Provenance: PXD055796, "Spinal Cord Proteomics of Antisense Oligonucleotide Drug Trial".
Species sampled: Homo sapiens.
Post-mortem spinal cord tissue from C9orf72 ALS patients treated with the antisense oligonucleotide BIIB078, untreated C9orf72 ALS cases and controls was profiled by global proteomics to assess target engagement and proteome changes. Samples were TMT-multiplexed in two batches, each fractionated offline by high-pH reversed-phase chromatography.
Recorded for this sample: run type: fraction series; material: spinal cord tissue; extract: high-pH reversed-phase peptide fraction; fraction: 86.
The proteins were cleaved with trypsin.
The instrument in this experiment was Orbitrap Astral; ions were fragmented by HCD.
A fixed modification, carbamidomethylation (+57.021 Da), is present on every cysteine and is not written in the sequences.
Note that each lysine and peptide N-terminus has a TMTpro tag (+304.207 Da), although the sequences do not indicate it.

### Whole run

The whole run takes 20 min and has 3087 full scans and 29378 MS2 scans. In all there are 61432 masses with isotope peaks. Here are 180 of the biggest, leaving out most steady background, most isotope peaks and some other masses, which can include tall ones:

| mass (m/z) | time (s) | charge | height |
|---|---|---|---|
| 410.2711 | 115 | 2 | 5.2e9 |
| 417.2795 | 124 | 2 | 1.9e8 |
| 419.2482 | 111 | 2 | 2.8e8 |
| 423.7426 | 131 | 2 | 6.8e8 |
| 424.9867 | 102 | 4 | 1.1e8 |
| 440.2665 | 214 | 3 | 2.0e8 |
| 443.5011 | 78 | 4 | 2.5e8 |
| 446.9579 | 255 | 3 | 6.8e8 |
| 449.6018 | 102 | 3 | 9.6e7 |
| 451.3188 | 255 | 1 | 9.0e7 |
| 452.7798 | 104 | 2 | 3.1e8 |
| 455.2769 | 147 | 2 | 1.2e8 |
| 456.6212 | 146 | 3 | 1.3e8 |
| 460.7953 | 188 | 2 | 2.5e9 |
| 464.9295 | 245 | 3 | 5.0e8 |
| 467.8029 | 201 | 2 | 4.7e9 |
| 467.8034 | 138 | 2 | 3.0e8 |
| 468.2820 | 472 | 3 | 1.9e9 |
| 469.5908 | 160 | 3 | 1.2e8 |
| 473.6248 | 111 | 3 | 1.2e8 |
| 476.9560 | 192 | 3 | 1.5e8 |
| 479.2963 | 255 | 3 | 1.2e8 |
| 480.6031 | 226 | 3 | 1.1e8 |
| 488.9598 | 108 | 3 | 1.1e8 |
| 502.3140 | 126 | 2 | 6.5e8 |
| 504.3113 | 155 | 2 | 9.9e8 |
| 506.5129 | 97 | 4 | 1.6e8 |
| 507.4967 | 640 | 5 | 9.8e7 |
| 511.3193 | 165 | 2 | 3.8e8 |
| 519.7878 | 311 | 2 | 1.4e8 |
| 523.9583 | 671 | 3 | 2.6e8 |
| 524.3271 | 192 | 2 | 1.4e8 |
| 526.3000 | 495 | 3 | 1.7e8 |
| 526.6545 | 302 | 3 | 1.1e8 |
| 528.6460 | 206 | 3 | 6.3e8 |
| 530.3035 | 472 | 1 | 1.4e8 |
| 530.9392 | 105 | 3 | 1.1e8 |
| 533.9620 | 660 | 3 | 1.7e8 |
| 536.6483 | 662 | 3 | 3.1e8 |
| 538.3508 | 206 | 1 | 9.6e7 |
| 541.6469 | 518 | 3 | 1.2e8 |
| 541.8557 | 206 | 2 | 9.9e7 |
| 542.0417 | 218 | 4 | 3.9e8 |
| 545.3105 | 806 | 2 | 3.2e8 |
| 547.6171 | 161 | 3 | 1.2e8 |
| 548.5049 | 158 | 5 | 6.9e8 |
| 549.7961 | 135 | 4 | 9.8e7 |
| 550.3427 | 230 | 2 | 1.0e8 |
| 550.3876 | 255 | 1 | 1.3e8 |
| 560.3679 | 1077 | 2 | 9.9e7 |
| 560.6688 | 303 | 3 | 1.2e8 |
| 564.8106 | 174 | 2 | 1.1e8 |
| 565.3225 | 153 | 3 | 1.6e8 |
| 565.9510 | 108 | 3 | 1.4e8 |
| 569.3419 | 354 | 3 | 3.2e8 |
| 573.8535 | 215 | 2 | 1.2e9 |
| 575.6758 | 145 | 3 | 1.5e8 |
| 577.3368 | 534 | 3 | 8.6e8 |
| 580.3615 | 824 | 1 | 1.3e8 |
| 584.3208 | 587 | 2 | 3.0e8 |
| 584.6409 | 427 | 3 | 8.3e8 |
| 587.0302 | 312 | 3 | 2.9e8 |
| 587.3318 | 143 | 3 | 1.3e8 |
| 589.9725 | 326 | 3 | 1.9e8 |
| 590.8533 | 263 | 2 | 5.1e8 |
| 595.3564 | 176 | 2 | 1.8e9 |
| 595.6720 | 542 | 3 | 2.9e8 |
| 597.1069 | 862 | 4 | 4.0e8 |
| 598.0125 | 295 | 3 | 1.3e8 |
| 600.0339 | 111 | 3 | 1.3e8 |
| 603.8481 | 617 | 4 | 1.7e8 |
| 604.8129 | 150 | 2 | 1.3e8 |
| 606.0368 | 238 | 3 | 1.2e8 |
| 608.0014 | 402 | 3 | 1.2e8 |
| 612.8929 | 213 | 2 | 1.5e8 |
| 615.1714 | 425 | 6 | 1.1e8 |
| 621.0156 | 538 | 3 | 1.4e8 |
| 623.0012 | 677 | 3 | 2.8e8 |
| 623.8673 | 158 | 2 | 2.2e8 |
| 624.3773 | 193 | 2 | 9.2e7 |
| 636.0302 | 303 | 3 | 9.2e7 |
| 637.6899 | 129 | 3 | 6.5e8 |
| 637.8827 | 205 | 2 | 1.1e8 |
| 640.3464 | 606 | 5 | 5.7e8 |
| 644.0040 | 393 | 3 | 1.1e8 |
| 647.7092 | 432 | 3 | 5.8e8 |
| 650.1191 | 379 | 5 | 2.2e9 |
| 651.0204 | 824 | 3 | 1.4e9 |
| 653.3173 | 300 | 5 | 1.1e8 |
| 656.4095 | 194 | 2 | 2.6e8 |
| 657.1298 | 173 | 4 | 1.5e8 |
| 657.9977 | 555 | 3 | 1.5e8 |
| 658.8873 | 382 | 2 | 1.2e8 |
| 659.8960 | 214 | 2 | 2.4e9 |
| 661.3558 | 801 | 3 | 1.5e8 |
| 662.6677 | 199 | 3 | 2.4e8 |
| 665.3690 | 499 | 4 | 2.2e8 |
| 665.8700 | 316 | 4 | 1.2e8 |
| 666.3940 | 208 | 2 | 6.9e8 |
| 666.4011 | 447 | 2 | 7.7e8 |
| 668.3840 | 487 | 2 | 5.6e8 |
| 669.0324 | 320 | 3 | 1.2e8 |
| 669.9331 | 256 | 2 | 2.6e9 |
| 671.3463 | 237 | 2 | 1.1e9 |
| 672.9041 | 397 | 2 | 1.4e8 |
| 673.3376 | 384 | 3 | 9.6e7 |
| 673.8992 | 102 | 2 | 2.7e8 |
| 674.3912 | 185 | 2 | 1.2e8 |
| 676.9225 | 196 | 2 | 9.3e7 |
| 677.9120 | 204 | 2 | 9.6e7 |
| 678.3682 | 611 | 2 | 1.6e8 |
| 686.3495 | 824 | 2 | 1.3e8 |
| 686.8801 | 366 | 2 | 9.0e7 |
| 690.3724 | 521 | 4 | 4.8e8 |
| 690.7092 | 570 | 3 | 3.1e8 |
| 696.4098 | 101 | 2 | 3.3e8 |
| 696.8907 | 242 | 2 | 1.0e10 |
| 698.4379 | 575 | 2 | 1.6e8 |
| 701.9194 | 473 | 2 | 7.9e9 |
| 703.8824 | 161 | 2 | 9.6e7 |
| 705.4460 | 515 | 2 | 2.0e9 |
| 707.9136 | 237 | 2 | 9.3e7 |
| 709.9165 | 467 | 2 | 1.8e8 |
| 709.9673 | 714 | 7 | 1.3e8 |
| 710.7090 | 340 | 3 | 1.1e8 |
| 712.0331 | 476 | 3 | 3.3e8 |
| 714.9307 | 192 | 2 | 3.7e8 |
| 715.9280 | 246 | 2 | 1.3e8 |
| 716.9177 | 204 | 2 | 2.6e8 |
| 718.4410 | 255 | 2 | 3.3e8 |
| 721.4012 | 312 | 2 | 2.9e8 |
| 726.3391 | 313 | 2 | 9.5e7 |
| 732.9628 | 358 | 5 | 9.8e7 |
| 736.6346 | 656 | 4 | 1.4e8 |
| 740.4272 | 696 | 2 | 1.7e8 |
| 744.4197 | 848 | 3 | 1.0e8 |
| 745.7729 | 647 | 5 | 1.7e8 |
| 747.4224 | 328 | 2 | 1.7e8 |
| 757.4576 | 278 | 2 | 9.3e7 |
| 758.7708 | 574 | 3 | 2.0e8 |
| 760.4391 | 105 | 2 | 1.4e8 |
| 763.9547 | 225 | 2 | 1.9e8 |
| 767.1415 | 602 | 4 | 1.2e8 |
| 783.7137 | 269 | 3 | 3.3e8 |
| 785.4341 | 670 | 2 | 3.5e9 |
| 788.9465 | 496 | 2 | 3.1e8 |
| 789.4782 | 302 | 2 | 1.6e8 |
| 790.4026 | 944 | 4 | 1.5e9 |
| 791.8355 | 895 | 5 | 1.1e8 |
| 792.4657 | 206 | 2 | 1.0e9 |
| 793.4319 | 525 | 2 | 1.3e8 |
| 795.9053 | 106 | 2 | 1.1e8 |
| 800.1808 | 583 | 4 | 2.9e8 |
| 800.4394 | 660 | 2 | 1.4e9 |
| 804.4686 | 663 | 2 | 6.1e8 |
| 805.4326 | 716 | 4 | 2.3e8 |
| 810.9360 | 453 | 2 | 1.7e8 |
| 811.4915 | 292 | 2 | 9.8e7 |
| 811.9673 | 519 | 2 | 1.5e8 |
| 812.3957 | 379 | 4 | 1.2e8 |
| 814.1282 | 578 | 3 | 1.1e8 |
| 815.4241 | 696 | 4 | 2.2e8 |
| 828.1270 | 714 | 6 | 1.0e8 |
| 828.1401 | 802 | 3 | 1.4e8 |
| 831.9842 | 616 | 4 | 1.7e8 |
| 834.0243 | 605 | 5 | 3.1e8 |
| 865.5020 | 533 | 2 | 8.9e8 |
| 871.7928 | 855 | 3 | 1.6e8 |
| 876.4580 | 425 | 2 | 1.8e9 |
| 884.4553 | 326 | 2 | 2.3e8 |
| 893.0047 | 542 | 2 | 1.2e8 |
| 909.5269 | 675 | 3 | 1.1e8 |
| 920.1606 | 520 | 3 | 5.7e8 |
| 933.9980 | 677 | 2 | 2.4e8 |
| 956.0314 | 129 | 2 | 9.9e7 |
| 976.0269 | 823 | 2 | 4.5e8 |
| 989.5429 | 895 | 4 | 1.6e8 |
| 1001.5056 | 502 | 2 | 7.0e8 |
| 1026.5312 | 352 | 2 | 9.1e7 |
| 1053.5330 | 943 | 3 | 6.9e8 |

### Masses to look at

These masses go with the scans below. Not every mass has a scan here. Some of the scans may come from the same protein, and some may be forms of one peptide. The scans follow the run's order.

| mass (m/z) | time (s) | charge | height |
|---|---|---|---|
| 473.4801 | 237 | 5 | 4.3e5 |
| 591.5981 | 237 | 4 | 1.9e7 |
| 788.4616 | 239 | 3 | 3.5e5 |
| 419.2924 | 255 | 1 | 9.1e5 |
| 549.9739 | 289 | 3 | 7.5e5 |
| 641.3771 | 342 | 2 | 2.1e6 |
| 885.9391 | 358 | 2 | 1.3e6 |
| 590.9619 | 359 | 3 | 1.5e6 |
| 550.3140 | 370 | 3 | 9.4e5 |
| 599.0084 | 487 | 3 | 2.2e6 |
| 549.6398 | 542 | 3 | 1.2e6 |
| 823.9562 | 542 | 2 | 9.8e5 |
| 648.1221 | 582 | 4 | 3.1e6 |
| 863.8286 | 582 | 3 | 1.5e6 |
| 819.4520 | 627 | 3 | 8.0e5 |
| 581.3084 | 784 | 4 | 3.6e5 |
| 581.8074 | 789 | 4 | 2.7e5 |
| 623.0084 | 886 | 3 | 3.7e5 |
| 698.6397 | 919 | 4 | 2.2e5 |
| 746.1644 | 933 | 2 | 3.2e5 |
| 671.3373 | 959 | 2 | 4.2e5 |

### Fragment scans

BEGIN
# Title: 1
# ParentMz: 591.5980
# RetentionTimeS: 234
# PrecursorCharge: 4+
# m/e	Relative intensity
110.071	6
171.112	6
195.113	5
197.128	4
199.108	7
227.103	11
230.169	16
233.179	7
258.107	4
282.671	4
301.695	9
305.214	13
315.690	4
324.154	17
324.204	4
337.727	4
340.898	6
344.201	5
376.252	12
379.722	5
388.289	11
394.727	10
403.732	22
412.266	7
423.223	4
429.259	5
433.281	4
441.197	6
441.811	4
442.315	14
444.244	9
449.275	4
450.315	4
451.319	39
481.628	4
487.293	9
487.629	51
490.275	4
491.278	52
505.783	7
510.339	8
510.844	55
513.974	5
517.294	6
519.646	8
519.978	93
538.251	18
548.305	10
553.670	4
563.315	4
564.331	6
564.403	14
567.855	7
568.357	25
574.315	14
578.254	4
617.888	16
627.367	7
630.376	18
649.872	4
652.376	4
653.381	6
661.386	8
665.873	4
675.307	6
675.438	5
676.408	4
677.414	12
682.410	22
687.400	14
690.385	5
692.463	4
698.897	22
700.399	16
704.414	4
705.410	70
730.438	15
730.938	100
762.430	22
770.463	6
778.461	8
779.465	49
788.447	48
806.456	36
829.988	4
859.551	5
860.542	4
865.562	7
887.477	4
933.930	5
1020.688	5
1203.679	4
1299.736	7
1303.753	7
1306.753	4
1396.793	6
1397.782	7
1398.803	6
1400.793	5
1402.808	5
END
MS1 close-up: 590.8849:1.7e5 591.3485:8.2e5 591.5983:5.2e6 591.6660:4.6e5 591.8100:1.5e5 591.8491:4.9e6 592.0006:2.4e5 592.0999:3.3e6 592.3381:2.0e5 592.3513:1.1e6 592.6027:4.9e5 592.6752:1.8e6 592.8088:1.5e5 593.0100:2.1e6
Proposed sequence: ADTLTPPEVDHKK [very high]
Source protein: Septin-4 (SEPTIN4, O43236)
Explained peaks: 451.32 = y1 | 442.32 = y2(2+) | 1020.69 = y3 | 510.84 = y3(2+) | 340.90 = y3(3+) | 568.36 = y4(2+) | 617.89 = y5(2+) | 412.27 = y5(3+) | 682.41 = y6(2+) | 730.94 = y7(2+) | 487.63 = y7(3+) | 779.47 = y8(2+) | 519.98 = y8(3+) | 829.99 = y9(2+) | 376.25 = b1 | 491.28 = b2 | 705.41 = b4 | 806.46 = b5 | 770.46 = y8-H2O(2+) | 574.32 = b3-H2O | 687.40 = b4-H2O | 788.45 = b5-H2O | 564.33 = a3 | 677.41 = a4 | 778.46 = a5 | 171.11 = int(TP-CO) | 195.11 = int(PP) | 199.11 = int(TP) | 227.10 = int(PE) | 324.15 = int(PPE) | 423.22 = int(PPEV) | 441.20 = int(PEVD) | 538.25 = int(PPEVD) | 578.25 = int(PEVDH) | 675.31 = int(PPEVDH) | 110.07 = immonium H | 305.21 = intact tag

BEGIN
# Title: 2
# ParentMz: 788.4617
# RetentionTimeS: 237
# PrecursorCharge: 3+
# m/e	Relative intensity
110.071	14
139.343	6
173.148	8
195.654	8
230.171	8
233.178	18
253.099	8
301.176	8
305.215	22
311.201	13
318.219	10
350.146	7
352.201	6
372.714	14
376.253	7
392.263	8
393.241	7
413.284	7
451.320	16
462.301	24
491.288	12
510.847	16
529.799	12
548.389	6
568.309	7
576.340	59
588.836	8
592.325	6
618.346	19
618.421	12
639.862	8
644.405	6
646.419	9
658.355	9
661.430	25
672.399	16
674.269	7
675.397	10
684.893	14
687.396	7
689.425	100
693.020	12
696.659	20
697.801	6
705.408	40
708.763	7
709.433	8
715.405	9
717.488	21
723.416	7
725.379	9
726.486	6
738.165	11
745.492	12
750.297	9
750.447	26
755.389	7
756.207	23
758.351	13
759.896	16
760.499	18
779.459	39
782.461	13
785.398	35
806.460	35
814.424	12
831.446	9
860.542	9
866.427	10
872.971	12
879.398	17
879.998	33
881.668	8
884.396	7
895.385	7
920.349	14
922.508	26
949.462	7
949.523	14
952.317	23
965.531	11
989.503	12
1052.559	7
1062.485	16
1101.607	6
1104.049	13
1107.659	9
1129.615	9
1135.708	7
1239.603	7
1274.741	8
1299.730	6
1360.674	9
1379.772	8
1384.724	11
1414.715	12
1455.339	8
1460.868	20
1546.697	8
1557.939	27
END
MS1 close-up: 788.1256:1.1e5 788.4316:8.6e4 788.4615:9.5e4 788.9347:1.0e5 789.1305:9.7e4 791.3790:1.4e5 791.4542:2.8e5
The same neutral mass as scan 1, at another charge and at about the same time. Shared peaks include that scan's b1, b2, b4, b5, y1, y3(2+) and y8(2+).
Proposed sequence: ADTLTPPEVDHKK [very high]
Source protein: Septin-4 (SEPTIN4, O43236)
Explained peaks: 451.32 = y1 | 510.85 = y3(2+) | 1135.71 = y4 | 1460.87 = y7 | 1557.94 = y8 | 779.46 = y8(2+) | 376.25 = b1 | 491.29 = b2 | 592.33 = b3 | 705.41 = b4 | 806.46 = b5 | 1129.62 = b8 | 687.40 = b4-H2O | 1101.61 = a8 | 782.46 = prec-H2O(3+) | 110.07 = immonium H | 305.22 = intact tag

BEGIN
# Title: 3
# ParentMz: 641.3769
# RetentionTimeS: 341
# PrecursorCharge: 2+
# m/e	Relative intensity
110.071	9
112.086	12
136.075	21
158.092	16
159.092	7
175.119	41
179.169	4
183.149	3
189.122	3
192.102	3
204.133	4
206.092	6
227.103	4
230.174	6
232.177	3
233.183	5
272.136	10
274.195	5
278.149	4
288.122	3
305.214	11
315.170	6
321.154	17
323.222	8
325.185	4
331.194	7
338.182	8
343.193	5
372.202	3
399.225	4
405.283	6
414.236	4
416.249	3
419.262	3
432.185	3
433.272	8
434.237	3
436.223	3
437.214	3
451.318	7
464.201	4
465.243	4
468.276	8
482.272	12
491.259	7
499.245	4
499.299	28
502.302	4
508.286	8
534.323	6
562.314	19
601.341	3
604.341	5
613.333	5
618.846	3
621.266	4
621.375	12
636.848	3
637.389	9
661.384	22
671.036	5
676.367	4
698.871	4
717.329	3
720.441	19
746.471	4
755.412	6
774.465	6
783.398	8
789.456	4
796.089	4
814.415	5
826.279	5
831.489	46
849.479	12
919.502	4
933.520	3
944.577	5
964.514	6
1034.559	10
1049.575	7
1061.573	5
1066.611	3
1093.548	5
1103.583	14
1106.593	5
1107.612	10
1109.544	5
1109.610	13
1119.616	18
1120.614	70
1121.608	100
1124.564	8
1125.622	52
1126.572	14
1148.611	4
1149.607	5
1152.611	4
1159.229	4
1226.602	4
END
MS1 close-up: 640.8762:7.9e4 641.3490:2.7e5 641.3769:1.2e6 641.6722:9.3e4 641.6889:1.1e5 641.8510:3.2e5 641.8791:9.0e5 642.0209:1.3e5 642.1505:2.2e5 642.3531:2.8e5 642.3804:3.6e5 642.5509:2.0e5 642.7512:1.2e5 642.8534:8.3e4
Proposed sequence: QEVLGLYR [very high]
Source protein: LYR motif-containing protein 1 (LYRM1, O43325)
Explained peaks: 175.12 = y1 | 338.18 = y2 | 508.29 = y4 | 621.38 = y5 | 720.44 = y6 | 849.48 = y7 | 433.27 = b1 | 562.31 = b2 | 661.38 = b3 | 774.47 = b4 | 831.49 = b5 | 944.58 = b6 | 158.09 = y1-NH3 | 321.15 = y2-NH3 | 434.24 = y3-NH3 | 491.26 = y4-NH3 | 604.34 = y5-NH3 | 405.28 = a1 | 534.32 = a2 | 746.47 = a4 | 399.23 = int(EVLG) | 112.09 = immonium R-NH3 | 136.08 = immonium Y | 305.21 = intact tag

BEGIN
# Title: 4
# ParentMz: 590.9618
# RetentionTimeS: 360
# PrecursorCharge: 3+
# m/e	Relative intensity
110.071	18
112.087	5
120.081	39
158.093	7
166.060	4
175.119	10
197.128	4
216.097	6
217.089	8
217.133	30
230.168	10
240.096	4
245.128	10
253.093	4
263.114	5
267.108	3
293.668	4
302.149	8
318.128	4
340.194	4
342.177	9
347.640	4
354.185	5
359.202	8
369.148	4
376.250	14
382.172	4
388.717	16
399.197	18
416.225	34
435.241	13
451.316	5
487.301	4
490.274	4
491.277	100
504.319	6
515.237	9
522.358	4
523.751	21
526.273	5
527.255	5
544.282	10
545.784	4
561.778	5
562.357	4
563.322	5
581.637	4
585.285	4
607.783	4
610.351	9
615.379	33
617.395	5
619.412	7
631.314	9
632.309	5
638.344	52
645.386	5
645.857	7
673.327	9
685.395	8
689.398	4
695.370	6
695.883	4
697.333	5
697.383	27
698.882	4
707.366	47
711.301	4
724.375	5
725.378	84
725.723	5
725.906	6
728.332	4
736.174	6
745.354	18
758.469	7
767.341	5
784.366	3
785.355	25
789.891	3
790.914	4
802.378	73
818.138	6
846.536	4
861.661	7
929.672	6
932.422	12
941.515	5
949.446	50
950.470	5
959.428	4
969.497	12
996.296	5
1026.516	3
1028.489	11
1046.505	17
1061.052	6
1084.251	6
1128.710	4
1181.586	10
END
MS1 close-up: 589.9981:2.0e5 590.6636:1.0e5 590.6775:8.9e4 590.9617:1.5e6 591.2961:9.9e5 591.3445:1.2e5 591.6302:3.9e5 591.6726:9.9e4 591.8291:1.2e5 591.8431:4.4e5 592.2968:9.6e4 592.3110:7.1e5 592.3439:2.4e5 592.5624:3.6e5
Proposed sequence: ADFSPFGNSQGPSR [very high]
Source protein: Rab3 GTPase-activating protein non-catalytic subunit (RAB3GAP2, Q9H2M9)
Explained peaks: 175.12 = y1 | 359.20 = y3 | 416.23 = y4 | 544.28 = y5 | 631.31 = y6 | 745.35 = y7 | 802.38 = y8 | 949.45 = y9 | 1046.51 = y10 | 523.75 = y10(2+) | 376.25 = b1 | 491.28 = b2 | 638.34 = b3 | 725.38 = b4 | 969.50 = b6 | 1026.52 = b7 | 158.09 = y1-NH3 | 342.18 = y3-NH3 | 399.20 = y4-NH3 | 526.27 = y5-H2O | 527.26 = y5-NH3 | 728.33 = y7-NH3 | 784.37 = y8-H2O | 785.36 = y8-NH3 | 932.42 = y9-NH3 | 1028.49 = y10-H2O | 515.24 = y10-NH3(2+) | 707.37 = b4-H2O | 610.35 = a3 | 697.38 = a4 | 585.29 = prec-NH3(3+) | 216.10 = int(SQ) | 217.13 = int(PF-CO) | 245.13 = int(PF) | 302.15 = int(PFG) | 112.09 = immonium R-NH3 | 120.08 = immonium F

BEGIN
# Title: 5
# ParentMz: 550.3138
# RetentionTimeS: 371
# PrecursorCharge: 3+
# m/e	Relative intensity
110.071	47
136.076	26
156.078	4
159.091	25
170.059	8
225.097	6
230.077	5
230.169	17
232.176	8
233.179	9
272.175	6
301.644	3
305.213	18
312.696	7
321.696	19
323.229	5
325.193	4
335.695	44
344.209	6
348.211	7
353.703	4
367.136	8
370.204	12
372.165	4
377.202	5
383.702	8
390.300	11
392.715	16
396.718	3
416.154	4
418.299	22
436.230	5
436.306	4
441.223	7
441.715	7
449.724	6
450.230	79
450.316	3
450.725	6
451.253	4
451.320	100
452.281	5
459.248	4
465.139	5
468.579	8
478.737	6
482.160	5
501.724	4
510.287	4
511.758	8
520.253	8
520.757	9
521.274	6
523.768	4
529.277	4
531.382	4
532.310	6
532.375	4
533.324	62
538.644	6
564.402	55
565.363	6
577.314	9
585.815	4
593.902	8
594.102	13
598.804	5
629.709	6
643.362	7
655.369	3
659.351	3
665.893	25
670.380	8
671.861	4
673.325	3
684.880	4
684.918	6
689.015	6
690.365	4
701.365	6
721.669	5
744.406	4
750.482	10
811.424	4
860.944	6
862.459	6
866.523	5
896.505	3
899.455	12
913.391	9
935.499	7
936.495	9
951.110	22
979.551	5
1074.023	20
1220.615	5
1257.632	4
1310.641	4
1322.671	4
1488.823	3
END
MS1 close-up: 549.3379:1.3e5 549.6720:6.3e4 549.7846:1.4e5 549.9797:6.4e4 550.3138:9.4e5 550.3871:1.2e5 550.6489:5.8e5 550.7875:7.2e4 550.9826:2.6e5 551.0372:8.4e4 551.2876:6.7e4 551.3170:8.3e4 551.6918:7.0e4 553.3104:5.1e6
Proposed sequence: LN[+0.9840]HNDWIK [very high]
Source protein: V-type proton ATPase subunit C 1 (ATP6V1C1, P21283)
Explained peaks: 451.32 = y1 | 564.40 = y2 | 750.48 = y3 | 979.55 = y5 | 418.30 = b1 | 533.32 = b2 | 670.38 = b3 | 335.70 = b3(2+) | 392.72 = b4(2+) | 899.46 = b5 | 450.23 = b5(2+) | 441.22 = b5-H2O(2+) | 441.72 = b5-NH3(2+) | 390.30 = a1 | 230.08 = int(ND) | 367.14 = int(N[+0.9840]HN) | 416.15 = int(NDW) | 482.16 = int(N[+0.9840]HND) | 110.07 = immonium H | 159.09 = immonium W | 305.21 = intact tag

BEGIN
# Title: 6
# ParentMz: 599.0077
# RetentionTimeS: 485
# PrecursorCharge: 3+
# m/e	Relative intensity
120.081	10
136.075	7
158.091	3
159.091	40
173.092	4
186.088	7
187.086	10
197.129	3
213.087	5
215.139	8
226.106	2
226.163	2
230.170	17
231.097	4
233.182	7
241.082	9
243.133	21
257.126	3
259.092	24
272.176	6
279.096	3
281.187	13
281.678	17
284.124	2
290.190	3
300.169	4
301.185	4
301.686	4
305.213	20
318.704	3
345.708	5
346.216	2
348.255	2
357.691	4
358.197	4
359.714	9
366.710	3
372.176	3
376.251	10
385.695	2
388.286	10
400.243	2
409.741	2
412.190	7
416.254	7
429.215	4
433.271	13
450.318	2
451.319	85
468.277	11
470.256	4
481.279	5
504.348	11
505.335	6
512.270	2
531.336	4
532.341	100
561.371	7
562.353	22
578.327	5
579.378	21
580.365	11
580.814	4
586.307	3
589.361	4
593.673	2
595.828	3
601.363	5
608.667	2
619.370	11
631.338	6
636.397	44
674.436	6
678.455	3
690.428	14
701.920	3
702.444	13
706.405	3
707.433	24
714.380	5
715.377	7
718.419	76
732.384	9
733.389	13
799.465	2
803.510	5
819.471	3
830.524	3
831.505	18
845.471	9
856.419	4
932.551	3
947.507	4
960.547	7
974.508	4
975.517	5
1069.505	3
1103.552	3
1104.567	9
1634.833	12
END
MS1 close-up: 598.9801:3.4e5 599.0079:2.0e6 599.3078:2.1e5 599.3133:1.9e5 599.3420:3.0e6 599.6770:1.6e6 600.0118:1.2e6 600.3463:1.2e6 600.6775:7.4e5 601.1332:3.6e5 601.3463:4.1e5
Proposed sequence: no reliable match

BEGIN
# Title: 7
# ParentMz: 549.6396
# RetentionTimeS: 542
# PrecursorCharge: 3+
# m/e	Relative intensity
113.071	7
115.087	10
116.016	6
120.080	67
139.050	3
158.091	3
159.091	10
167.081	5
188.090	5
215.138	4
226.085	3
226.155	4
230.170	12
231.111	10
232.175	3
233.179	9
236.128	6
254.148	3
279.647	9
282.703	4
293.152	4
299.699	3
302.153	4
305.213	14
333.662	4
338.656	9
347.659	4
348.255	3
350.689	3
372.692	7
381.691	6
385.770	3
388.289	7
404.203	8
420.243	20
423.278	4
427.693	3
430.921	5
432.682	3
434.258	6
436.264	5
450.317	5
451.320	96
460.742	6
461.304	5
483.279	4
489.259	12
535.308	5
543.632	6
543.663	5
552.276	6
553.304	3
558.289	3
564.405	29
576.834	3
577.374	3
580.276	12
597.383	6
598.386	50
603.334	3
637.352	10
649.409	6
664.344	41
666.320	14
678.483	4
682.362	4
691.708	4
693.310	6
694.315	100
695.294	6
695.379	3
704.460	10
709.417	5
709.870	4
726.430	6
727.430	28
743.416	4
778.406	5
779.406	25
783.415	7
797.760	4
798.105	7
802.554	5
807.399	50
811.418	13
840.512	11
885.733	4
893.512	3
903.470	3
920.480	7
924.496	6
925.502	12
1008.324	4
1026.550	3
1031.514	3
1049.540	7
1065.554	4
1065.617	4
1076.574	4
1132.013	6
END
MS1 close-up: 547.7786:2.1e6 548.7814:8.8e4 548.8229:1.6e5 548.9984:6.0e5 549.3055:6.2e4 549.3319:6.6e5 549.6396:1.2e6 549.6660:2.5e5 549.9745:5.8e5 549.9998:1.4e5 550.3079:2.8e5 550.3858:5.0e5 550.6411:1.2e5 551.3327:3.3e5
Proposed sequence: DCNLLEFK [very high]
Source protein: V-type proton ATPase subunit C 1 (ATP6V1C1, P21283)
Explained peaks: 451.32 = y1 | 598.39 = y2 | 299.70 = y2(2+) | 727.43 = y3 | 840.51 = y4 | 420.24 = b1 | 580.28 = b2 | 694.32 = b3 | 807.40 = b4 | 920.48 = b5 | 1049.54 = b6 | 709.42 = y3-H2O | 903.47 = b5-NH3 | 1031.51 = b6-H2O | 552.28 = a2 | 666.32 = a3 | 779.41 = a4 | 543.63 = prec-H2O(3+) | 120.08 = immonium F | 305.21 = intact tag

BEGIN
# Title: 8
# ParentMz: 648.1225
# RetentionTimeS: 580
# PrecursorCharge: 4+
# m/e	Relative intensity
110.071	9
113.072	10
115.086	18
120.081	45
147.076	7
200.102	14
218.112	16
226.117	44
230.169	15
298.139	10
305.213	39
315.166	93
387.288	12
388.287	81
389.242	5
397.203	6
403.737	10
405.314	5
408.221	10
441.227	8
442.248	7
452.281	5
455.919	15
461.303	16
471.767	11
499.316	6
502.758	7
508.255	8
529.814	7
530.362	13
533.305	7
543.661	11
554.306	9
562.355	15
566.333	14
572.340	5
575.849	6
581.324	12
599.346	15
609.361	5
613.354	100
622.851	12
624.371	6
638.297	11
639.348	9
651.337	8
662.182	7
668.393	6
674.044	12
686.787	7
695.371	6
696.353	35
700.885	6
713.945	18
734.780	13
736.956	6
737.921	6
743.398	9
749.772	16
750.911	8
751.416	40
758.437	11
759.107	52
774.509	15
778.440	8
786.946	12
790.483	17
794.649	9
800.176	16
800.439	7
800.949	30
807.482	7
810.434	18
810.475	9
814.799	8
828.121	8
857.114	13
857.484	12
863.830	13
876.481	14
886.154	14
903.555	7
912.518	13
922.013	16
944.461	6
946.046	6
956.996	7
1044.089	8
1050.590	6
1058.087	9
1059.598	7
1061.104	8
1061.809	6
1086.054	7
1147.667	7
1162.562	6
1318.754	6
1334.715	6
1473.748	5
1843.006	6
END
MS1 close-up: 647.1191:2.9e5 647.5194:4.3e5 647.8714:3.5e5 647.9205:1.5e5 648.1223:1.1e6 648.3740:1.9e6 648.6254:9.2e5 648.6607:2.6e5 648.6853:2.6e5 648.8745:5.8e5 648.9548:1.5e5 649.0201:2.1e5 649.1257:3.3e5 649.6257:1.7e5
Proposed sequence: FEDPKFEVIEKPQA [very high]
Source protein: ATP synthase peripheral stalk subunit F6, mitochondrial (ATP5PF, P18859)
Explained peaks: 218.11 = y2 | 315.17 = y3 | 609.36 = y8(2+) | 452.28 = b1 | 581.32 = b2 | 696.35 = b3 | 613.35 = b5(2+) | 751.42 = b7(2+) | 800.95 = b8(2+) | 857.48 = b9(2+) | 1843.01 = b10 | 922.01 = b10(2+) | 759.11 = b11(3+) | 200.10 = y2-H2O | 298.14 = y3-NH3 | 863.83 = prec(3+) | 120.08 = immonium F | 305.21 = intact tag

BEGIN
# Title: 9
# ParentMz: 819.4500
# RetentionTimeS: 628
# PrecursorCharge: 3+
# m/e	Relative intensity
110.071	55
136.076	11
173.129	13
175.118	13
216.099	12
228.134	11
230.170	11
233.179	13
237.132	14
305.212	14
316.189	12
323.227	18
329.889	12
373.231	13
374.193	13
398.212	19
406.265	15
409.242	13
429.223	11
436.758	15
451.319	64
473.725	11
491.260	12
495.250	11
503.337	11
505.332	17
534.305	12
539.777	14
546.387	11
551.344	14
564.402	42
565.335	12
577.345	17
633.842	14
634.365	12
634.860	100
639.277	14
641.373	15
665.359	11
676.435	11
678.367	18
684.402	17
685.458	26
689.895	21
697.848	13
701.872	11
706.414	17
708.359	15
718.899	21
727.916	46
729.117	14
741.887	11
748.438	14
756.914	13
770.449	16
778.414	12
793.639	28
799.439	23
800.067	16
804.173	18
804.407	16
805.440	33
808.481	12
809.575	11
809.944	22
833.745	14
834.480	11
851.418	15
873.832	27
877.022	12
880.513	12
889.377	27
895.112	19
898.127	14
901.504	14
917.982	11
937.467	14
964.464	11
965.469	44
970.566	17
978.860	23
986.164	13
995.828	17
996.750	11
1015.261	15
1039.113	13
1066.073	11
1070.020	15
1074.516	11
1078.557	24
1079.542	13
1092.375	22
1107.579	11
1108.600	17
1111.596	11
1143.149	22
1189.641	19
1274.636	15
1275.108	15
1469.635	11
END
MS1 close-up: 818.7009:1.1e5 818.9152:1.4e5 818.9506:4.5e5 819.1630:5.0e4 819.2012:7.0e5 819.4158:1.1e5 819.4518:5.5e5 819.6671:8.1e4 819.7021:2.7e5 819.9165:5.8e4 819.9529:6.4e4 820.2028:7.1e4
Proposed sequence: TVCGENLPPLTYDQLK [very high]
Source protein: Lanosterol 14-alpha demethylase (CYP51A1, Q16850)
Explained peaks: 451.32 = y1 | 564.40 = y2 | 970.57 = y5 | 641.37 = y8(2+) | 689.90 = y9(2+) | 406.27 = b1 | 505.33 = b2 | 665.36 = b3 | 851.42 = b5 | 965.47 = b6 | 1078.56 = b7 | 136.08 = immonium Y | 305.21 = intact tag

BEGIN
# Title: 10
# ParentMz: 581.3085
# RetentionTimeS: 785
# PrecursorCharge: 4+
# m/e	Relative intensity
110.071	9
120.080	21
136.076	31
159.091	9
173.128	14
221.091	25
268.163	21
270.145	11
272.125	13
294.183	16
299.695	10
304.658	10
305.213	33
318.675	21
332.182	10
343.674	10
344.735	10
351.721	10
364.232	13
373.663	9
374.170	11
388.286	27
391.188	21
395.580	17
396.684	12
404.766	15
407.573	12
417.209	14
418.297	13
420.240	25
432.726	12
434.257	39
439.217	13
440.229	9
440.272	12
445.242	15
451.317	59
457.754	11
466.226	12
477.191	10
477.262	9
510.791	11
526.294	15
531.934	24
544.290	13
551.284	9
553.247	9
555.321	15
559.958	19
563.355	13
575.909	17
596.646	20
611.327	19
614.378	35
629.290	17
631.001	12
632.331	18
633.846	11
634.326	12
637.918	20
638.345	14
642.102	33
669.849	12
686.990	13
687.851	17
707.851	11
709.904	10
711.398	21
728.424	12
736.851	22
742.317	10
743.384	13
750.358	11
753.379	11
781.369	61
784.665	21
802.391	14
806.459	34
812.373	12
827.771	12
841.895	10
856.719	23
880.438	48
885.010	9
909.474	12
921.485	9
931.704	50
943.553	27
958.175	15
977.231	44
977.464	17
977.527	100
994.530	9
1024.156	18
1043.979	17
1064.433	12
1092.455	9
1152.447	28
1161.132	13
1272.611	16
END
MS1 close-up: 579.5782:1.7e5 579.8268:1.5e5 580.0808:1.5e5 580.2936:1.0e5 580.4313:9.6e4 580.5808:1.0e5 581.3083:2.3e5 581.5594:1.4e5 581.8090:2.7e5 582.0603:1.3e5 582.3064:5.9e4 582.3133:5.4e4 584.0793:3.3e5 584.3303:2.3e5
Proposed sequence: DMTEVISSLENANYK [very high]
Source protein: Complement C2 (C2, P06681)
Explained peaks: 451.32 = y1 | 614.38 = y2 | 728.42 = y3 | 420.24 = b1 | 551.28 = b2 | 781.37 = b4 | 880.44 = b5 | 711.40 = y3-NH3 | 753.38 = a4 | 136.08 = immonium Y | 305.21 = intact tag

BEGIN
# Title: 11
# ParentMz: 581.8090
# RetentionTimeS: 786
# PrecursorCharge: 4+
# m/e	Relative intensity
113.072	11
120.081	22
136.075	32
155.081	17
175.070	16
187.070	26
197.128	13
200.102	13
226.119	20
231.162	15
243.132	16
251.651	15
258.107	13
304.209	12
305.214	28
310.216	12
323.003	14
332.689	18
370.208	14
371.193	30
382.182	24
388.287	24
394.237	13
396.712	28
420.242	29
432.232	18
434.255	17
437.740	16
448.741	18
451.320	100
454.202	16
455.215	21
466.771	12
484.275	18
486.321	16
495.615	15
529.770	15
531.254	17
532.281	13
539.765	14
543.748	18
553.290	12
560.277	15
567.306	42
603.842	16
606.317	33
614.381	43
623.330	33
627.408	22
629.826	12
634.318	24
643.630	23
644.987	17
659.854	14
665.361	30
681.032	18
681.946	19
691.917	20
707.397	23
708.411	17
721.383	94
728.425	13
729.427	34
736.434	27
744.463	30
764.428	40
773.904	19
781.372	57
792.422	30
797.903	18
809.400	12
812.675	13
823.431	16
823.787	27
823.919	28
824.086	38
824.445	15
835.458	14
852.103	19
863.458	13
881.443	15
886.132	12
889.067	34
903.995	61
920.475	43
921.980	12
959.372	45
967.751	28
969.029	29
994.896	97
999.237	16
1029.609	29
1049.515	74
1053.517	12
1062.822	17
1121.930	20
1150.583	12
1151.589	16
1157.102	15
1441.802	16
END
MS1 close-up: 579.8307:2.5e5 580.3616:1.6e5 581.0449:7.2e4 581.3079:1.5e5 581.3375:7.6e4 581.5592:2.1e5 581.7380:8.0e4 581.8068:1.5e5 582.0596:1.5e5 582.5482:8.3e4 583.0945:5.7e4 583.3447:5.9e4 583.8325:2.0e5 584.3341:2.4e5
Proposed sequence: DMTEVISSLENANYK isolated at M+2 [high]
Source protein: Complement C2 (C2, P06681)
Explained peaks: 451.32 = y1 | 614.38 = y2 | 728.43 = y3 | 420.24 = b1 | 781.37 = b4 | 448.74 = y5-NH3(2+) | 634.32 = b3-H2O | 136.08 = immonium Y | 305.21 = intact tag | 729.43 = y3 M+1

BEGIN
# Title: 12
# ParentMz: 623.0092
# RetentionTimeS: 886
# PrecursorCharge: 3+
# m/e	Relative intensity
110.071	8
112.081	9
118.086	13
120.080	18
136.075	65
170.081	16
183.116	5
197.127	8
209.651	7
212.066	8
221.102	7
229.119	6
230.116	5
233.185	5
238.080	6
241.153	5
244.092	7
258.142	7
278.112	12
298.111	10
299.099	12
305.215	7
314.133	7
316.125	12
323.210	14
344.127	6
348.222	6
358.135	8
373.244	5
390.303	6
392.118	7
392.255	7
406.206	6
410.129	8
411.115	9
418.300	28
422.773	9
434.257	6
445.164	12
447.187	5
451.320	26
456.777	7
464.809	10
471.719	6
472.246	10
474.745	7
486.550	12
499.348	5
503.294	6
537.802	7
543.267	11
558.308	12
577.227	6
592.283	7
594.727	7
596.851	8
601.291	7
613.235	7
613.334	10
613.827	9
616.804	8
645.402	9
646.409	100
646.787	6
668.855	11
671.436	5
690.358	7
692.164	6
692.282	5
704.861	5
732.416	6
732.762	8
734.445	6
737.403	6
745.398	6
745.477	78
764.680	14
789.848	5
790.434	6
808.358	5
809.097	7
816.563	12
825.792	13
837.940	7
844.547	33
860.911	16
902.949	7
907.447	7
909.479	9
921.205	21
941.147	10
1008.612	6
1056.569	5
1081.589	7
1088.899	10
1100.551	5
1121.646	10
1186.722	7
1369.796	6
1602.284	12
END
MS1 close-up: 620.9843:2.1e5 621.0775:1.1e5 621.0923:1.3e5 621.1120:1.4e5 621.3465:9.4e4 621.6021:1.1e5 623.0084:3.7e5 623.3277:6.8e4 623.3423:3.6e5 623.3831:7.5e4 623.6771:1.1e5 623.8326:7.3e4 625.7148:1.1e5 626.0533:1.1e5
Proposed sequence: IIDVVYNASNNELV [high]
Source protein: Small ribosomal subunit protein eS8 (RPS8, P62241)
Explained peaks: 118.09 = y1 | 418.30 = b1 | 646.41 = b3 | 745.48 = b4 | 844.55 = b5 | 1121.65 = b7 | 390.30 = a1 | 316.13 = int(SNN) | 358.14 = int(NNE) | 445.16 = int(SNNE) | 136.08 = immonium Y | 305.22 = intact tag

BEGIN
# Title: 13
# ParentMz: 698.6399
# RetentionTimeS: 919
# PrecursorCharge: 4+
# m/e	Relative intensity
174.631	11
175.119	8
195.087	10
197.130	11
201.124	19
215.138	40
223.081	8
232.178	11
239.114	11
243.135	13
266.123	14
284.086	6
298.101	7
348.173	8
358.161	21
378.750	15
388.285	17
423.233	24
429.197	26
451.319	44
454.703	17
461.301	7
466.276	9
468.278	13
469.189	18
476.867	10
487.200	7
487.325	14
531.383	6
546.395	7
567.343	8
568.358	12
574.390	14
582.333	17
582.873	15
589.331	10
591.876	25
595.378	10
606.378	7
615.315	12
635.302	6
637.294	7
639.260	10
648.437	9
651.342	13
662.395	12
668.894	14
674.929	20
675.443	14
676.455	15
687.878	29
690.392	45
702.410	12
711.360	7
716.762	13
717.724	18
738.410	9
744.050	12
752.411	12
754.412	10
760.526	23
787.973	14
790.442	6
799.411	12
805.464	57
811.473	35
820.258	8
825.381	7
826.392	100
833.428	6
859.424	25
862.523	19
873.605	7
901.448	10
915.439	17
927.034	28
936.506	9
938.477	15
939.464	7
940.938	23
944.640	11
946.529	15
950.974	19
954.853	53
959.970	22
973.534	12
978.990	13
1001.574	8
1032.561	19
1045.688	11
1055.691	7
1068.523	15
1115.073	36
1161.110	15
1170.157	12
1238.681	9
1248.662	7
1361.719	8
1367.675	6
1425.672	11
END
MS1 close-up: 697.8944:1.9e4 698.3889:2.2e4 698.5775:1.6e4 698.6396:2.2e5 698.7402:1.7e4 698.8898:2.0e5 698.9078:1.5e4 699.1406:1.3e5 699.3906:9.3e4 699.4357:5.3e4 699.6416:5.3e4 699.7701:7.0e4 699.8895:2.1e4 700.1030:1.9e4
Proposed sequence: YNEDLELEDAIHTAILT[-18.0106]LK [moderate]
Source protein: Proteasome subunit alpha type-2 (PSMA2, P25787), if the peptide is right
Explained peaks: 451.32 = y1 | 760.53 = y4 | 873.61 = y5 | 944.64 = y6 | 1045.69 = y7 | 591.88 = y8(2+) | 862.52 = y13(2+) | 927.03 = y14(2+) | 468.28 = b1 | 711.36 = b3 | 826.39 = b4 | 939.46 = b5 | 1068.52 = b6 | 1425.67 = b9 | 959.97 = b14(2+) | 546.40 = y2-H2O | 582.87 = y8-H2O(2+) | 674.93 = y10-H2O(2+) | 1032.56 = y16-NH3(2+) | 915.44 = b13-H2O(2+) | 950.97 = b14-H2O(2+) | 358.16 = int(EDL) | 423.23 = int(AIHT) | 429.20 = int(LEDA) | 487.20 = int(EDLE)

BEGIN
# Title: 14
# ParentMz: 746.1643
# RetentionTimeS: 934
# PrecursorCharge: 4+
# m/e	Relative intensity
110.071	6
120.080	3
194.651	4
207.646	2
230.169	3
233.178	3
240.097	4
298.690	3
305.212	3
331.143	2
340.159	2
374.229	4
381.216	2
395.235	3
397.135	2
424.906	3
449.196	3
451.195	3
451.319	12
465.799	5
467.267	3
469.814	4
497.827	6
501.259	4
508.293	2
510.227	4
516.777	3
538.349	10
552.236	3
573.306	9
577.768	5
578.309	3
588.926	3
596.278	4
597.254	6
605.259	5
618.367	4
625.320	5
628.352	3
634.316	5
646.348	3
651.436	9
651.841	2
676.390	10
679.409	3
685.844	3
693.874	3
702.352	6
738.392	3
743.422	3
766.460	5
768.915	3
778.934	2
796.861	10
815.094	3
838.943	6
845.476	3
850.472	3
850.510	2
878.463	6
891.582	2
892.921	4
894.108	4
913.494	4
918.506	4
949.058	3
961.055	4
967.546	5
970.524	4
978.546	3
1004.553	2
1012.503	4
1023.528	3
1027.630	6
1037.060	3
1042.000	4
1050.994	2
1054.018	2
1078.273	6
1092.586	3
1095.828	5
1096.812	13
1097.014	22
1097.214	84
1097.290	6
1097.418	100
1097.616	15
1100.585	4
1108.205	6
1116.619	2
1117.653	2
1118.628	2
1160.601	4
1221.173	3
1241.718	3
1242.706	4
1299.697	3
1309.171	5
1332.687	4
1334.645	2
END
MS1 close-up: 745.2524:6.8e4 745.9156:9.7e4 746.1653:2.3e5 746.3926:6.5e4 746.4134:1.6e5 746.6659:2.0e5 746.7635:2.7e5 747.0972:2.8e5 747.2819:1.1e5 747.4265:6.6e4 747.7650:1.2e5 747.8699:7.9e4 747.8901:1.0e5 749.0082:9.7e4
Proposed sequence: IEELENLLQQGGSGVIETDLSK isolated at M+1 [high]
Source protein: Thyroid receptor-interacting protein 11 (TRIP11, Q15643)
Explained peaks: 451.32 = y1 | 538.35 = y2 | 651.44 = y3 | 766.46 = y4 | 676.39 = b3 | 918.51 = b5 | 850.47 = y5-NH3 | 978.55 = y6-H2O | 305.21 = intact tag

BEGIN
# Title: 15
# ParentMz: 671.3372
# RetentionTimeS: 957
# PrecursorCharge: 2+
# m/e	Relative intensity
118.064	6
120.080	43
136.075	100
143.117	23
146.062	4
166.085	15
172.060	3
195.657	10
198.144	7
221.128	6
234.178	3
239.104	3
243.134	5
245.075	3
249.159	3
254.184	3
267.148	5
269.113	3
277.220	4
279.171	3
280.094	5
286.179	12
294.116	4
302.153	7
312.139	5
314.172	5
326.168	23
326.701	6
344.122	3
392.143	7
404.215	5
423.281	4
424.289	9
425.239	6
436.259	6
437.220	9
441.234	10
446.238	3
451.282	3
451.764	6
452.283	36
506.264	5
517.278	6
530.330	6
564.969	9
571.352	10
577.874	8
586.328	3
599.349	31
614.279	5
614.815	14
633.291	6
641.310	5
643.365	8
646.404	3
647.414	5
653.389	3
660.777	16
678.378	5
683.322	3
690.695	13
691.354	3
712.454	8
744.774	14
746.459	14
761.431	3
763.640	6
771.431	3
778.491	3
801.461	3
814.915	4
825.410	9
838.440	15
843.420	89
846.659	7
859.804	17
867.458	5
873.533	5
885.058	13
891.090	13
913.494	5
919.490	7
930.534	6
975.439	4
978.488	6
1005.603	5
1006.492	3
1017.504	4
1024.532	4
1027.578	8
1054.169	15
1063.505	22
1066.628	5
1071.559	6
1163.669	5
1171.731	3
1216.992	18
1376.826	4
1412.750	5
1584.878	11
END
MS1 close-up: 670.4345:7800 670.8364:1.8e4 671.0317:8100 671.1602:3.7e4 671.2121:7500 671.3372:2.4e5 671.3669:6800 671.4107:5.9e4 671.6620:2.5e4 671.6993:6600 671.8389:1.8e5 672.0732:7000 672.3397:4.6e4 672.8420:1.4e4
Proposed sequence: FFEDYGLF [very high]
Source protein: Heat shock protein 75 kDa, mitochondrial (TRAP1, Q12931)
Explained peaks: 166.09 = y1 | 279.17 = y2 | 614.28 = y5 | 452.28 = b1 | 599.35 = b2 | 843.42 = b4 | 1006.49 = b5 | 1063.51 = b6 | 825.41 = b4-H2O | 424.29 = a1 | 571.35 = a2 | 978.49 = a5 | 392.14 = int(FED) | 120.08 = immonium F | 136.08 = immonium Y

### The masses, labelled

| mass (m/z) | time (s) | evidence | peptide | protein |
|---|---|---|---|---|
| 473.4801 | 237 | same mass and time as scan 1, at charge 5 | ADTLTPPEVDHKK | SEPTIN4 |
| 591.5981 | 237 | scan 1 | ADTLTPPEVDHKK | SEPTIN4 |
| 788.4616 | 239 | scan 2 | ADTLTPPEVDHKK | SEPTIN4 |
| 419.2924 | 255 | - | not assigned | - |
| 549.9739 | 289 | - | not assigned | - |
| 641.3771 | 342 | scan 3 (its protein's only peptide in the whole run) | QEVLGLYR | LYRM1 (rests on one peptide) |
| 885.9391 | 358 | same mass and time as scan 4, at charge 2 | ADFSPFGNSQGPSR | RAB3GAP2 |
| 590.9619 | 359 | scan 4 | ADFSPFGNSQGPSR | RAB3GAP2 |
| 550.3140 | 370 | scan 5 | LN[+0.9840]HNDWIK | ATP6V1C1 |
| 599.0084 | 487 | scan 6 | not assigned | - |
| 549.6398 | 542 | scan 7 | DCNLLEFK | ATP6V1C1 |
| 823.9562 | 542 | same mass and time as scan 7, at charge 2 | DCNLLEFK | ATP6V1C1 |
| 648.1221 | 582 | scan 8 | FEDPKFEVIEKPQA | ATP5PF |
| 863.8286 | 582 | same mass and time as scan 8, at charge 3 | FEDPKFEVIEKPQA | ATP5PF |
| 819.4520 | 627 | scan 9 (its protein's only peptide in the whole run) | TVCGENLPPLTYDQLK | CYP51A1 (rests on one peptide) |
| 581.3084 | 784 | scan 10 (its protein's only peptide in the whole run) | DMTEVISSLENANYK | C2 (rests on one peptide) |
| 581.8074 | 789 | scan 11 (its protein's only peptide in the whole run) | DMTEVISSLENANYK isolated at M+2 | C2 (rests on one peptide) |
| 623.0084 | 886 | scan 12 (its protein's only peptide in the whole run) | IIDVVYNASNNELV | RPS8 (rests on one peptide) |
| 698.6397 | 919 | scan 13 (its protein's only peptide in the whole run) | YNEDLELEDAIHTAILT[-18.0106]LK (uncertain) | PSMA2, if the peptide is right (rests on one peptide) |
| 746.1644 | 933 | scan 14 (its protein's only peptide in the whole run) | IEELENLLQQGGSGVIETDLSK isolated at M+1 | TRIP11 (rests on one peptide) |
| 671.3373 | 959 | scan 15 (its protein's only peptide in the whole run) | FFEDYGLF | TRAP1 (rests on one peptide) |

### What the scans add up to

- Scans 5 and 7: 2 peptides of V-type proton ATPase subunit C 1 (ATP6V1C1, P21283). These scans cover residues 192-199 and 375-382 of its 382 residues.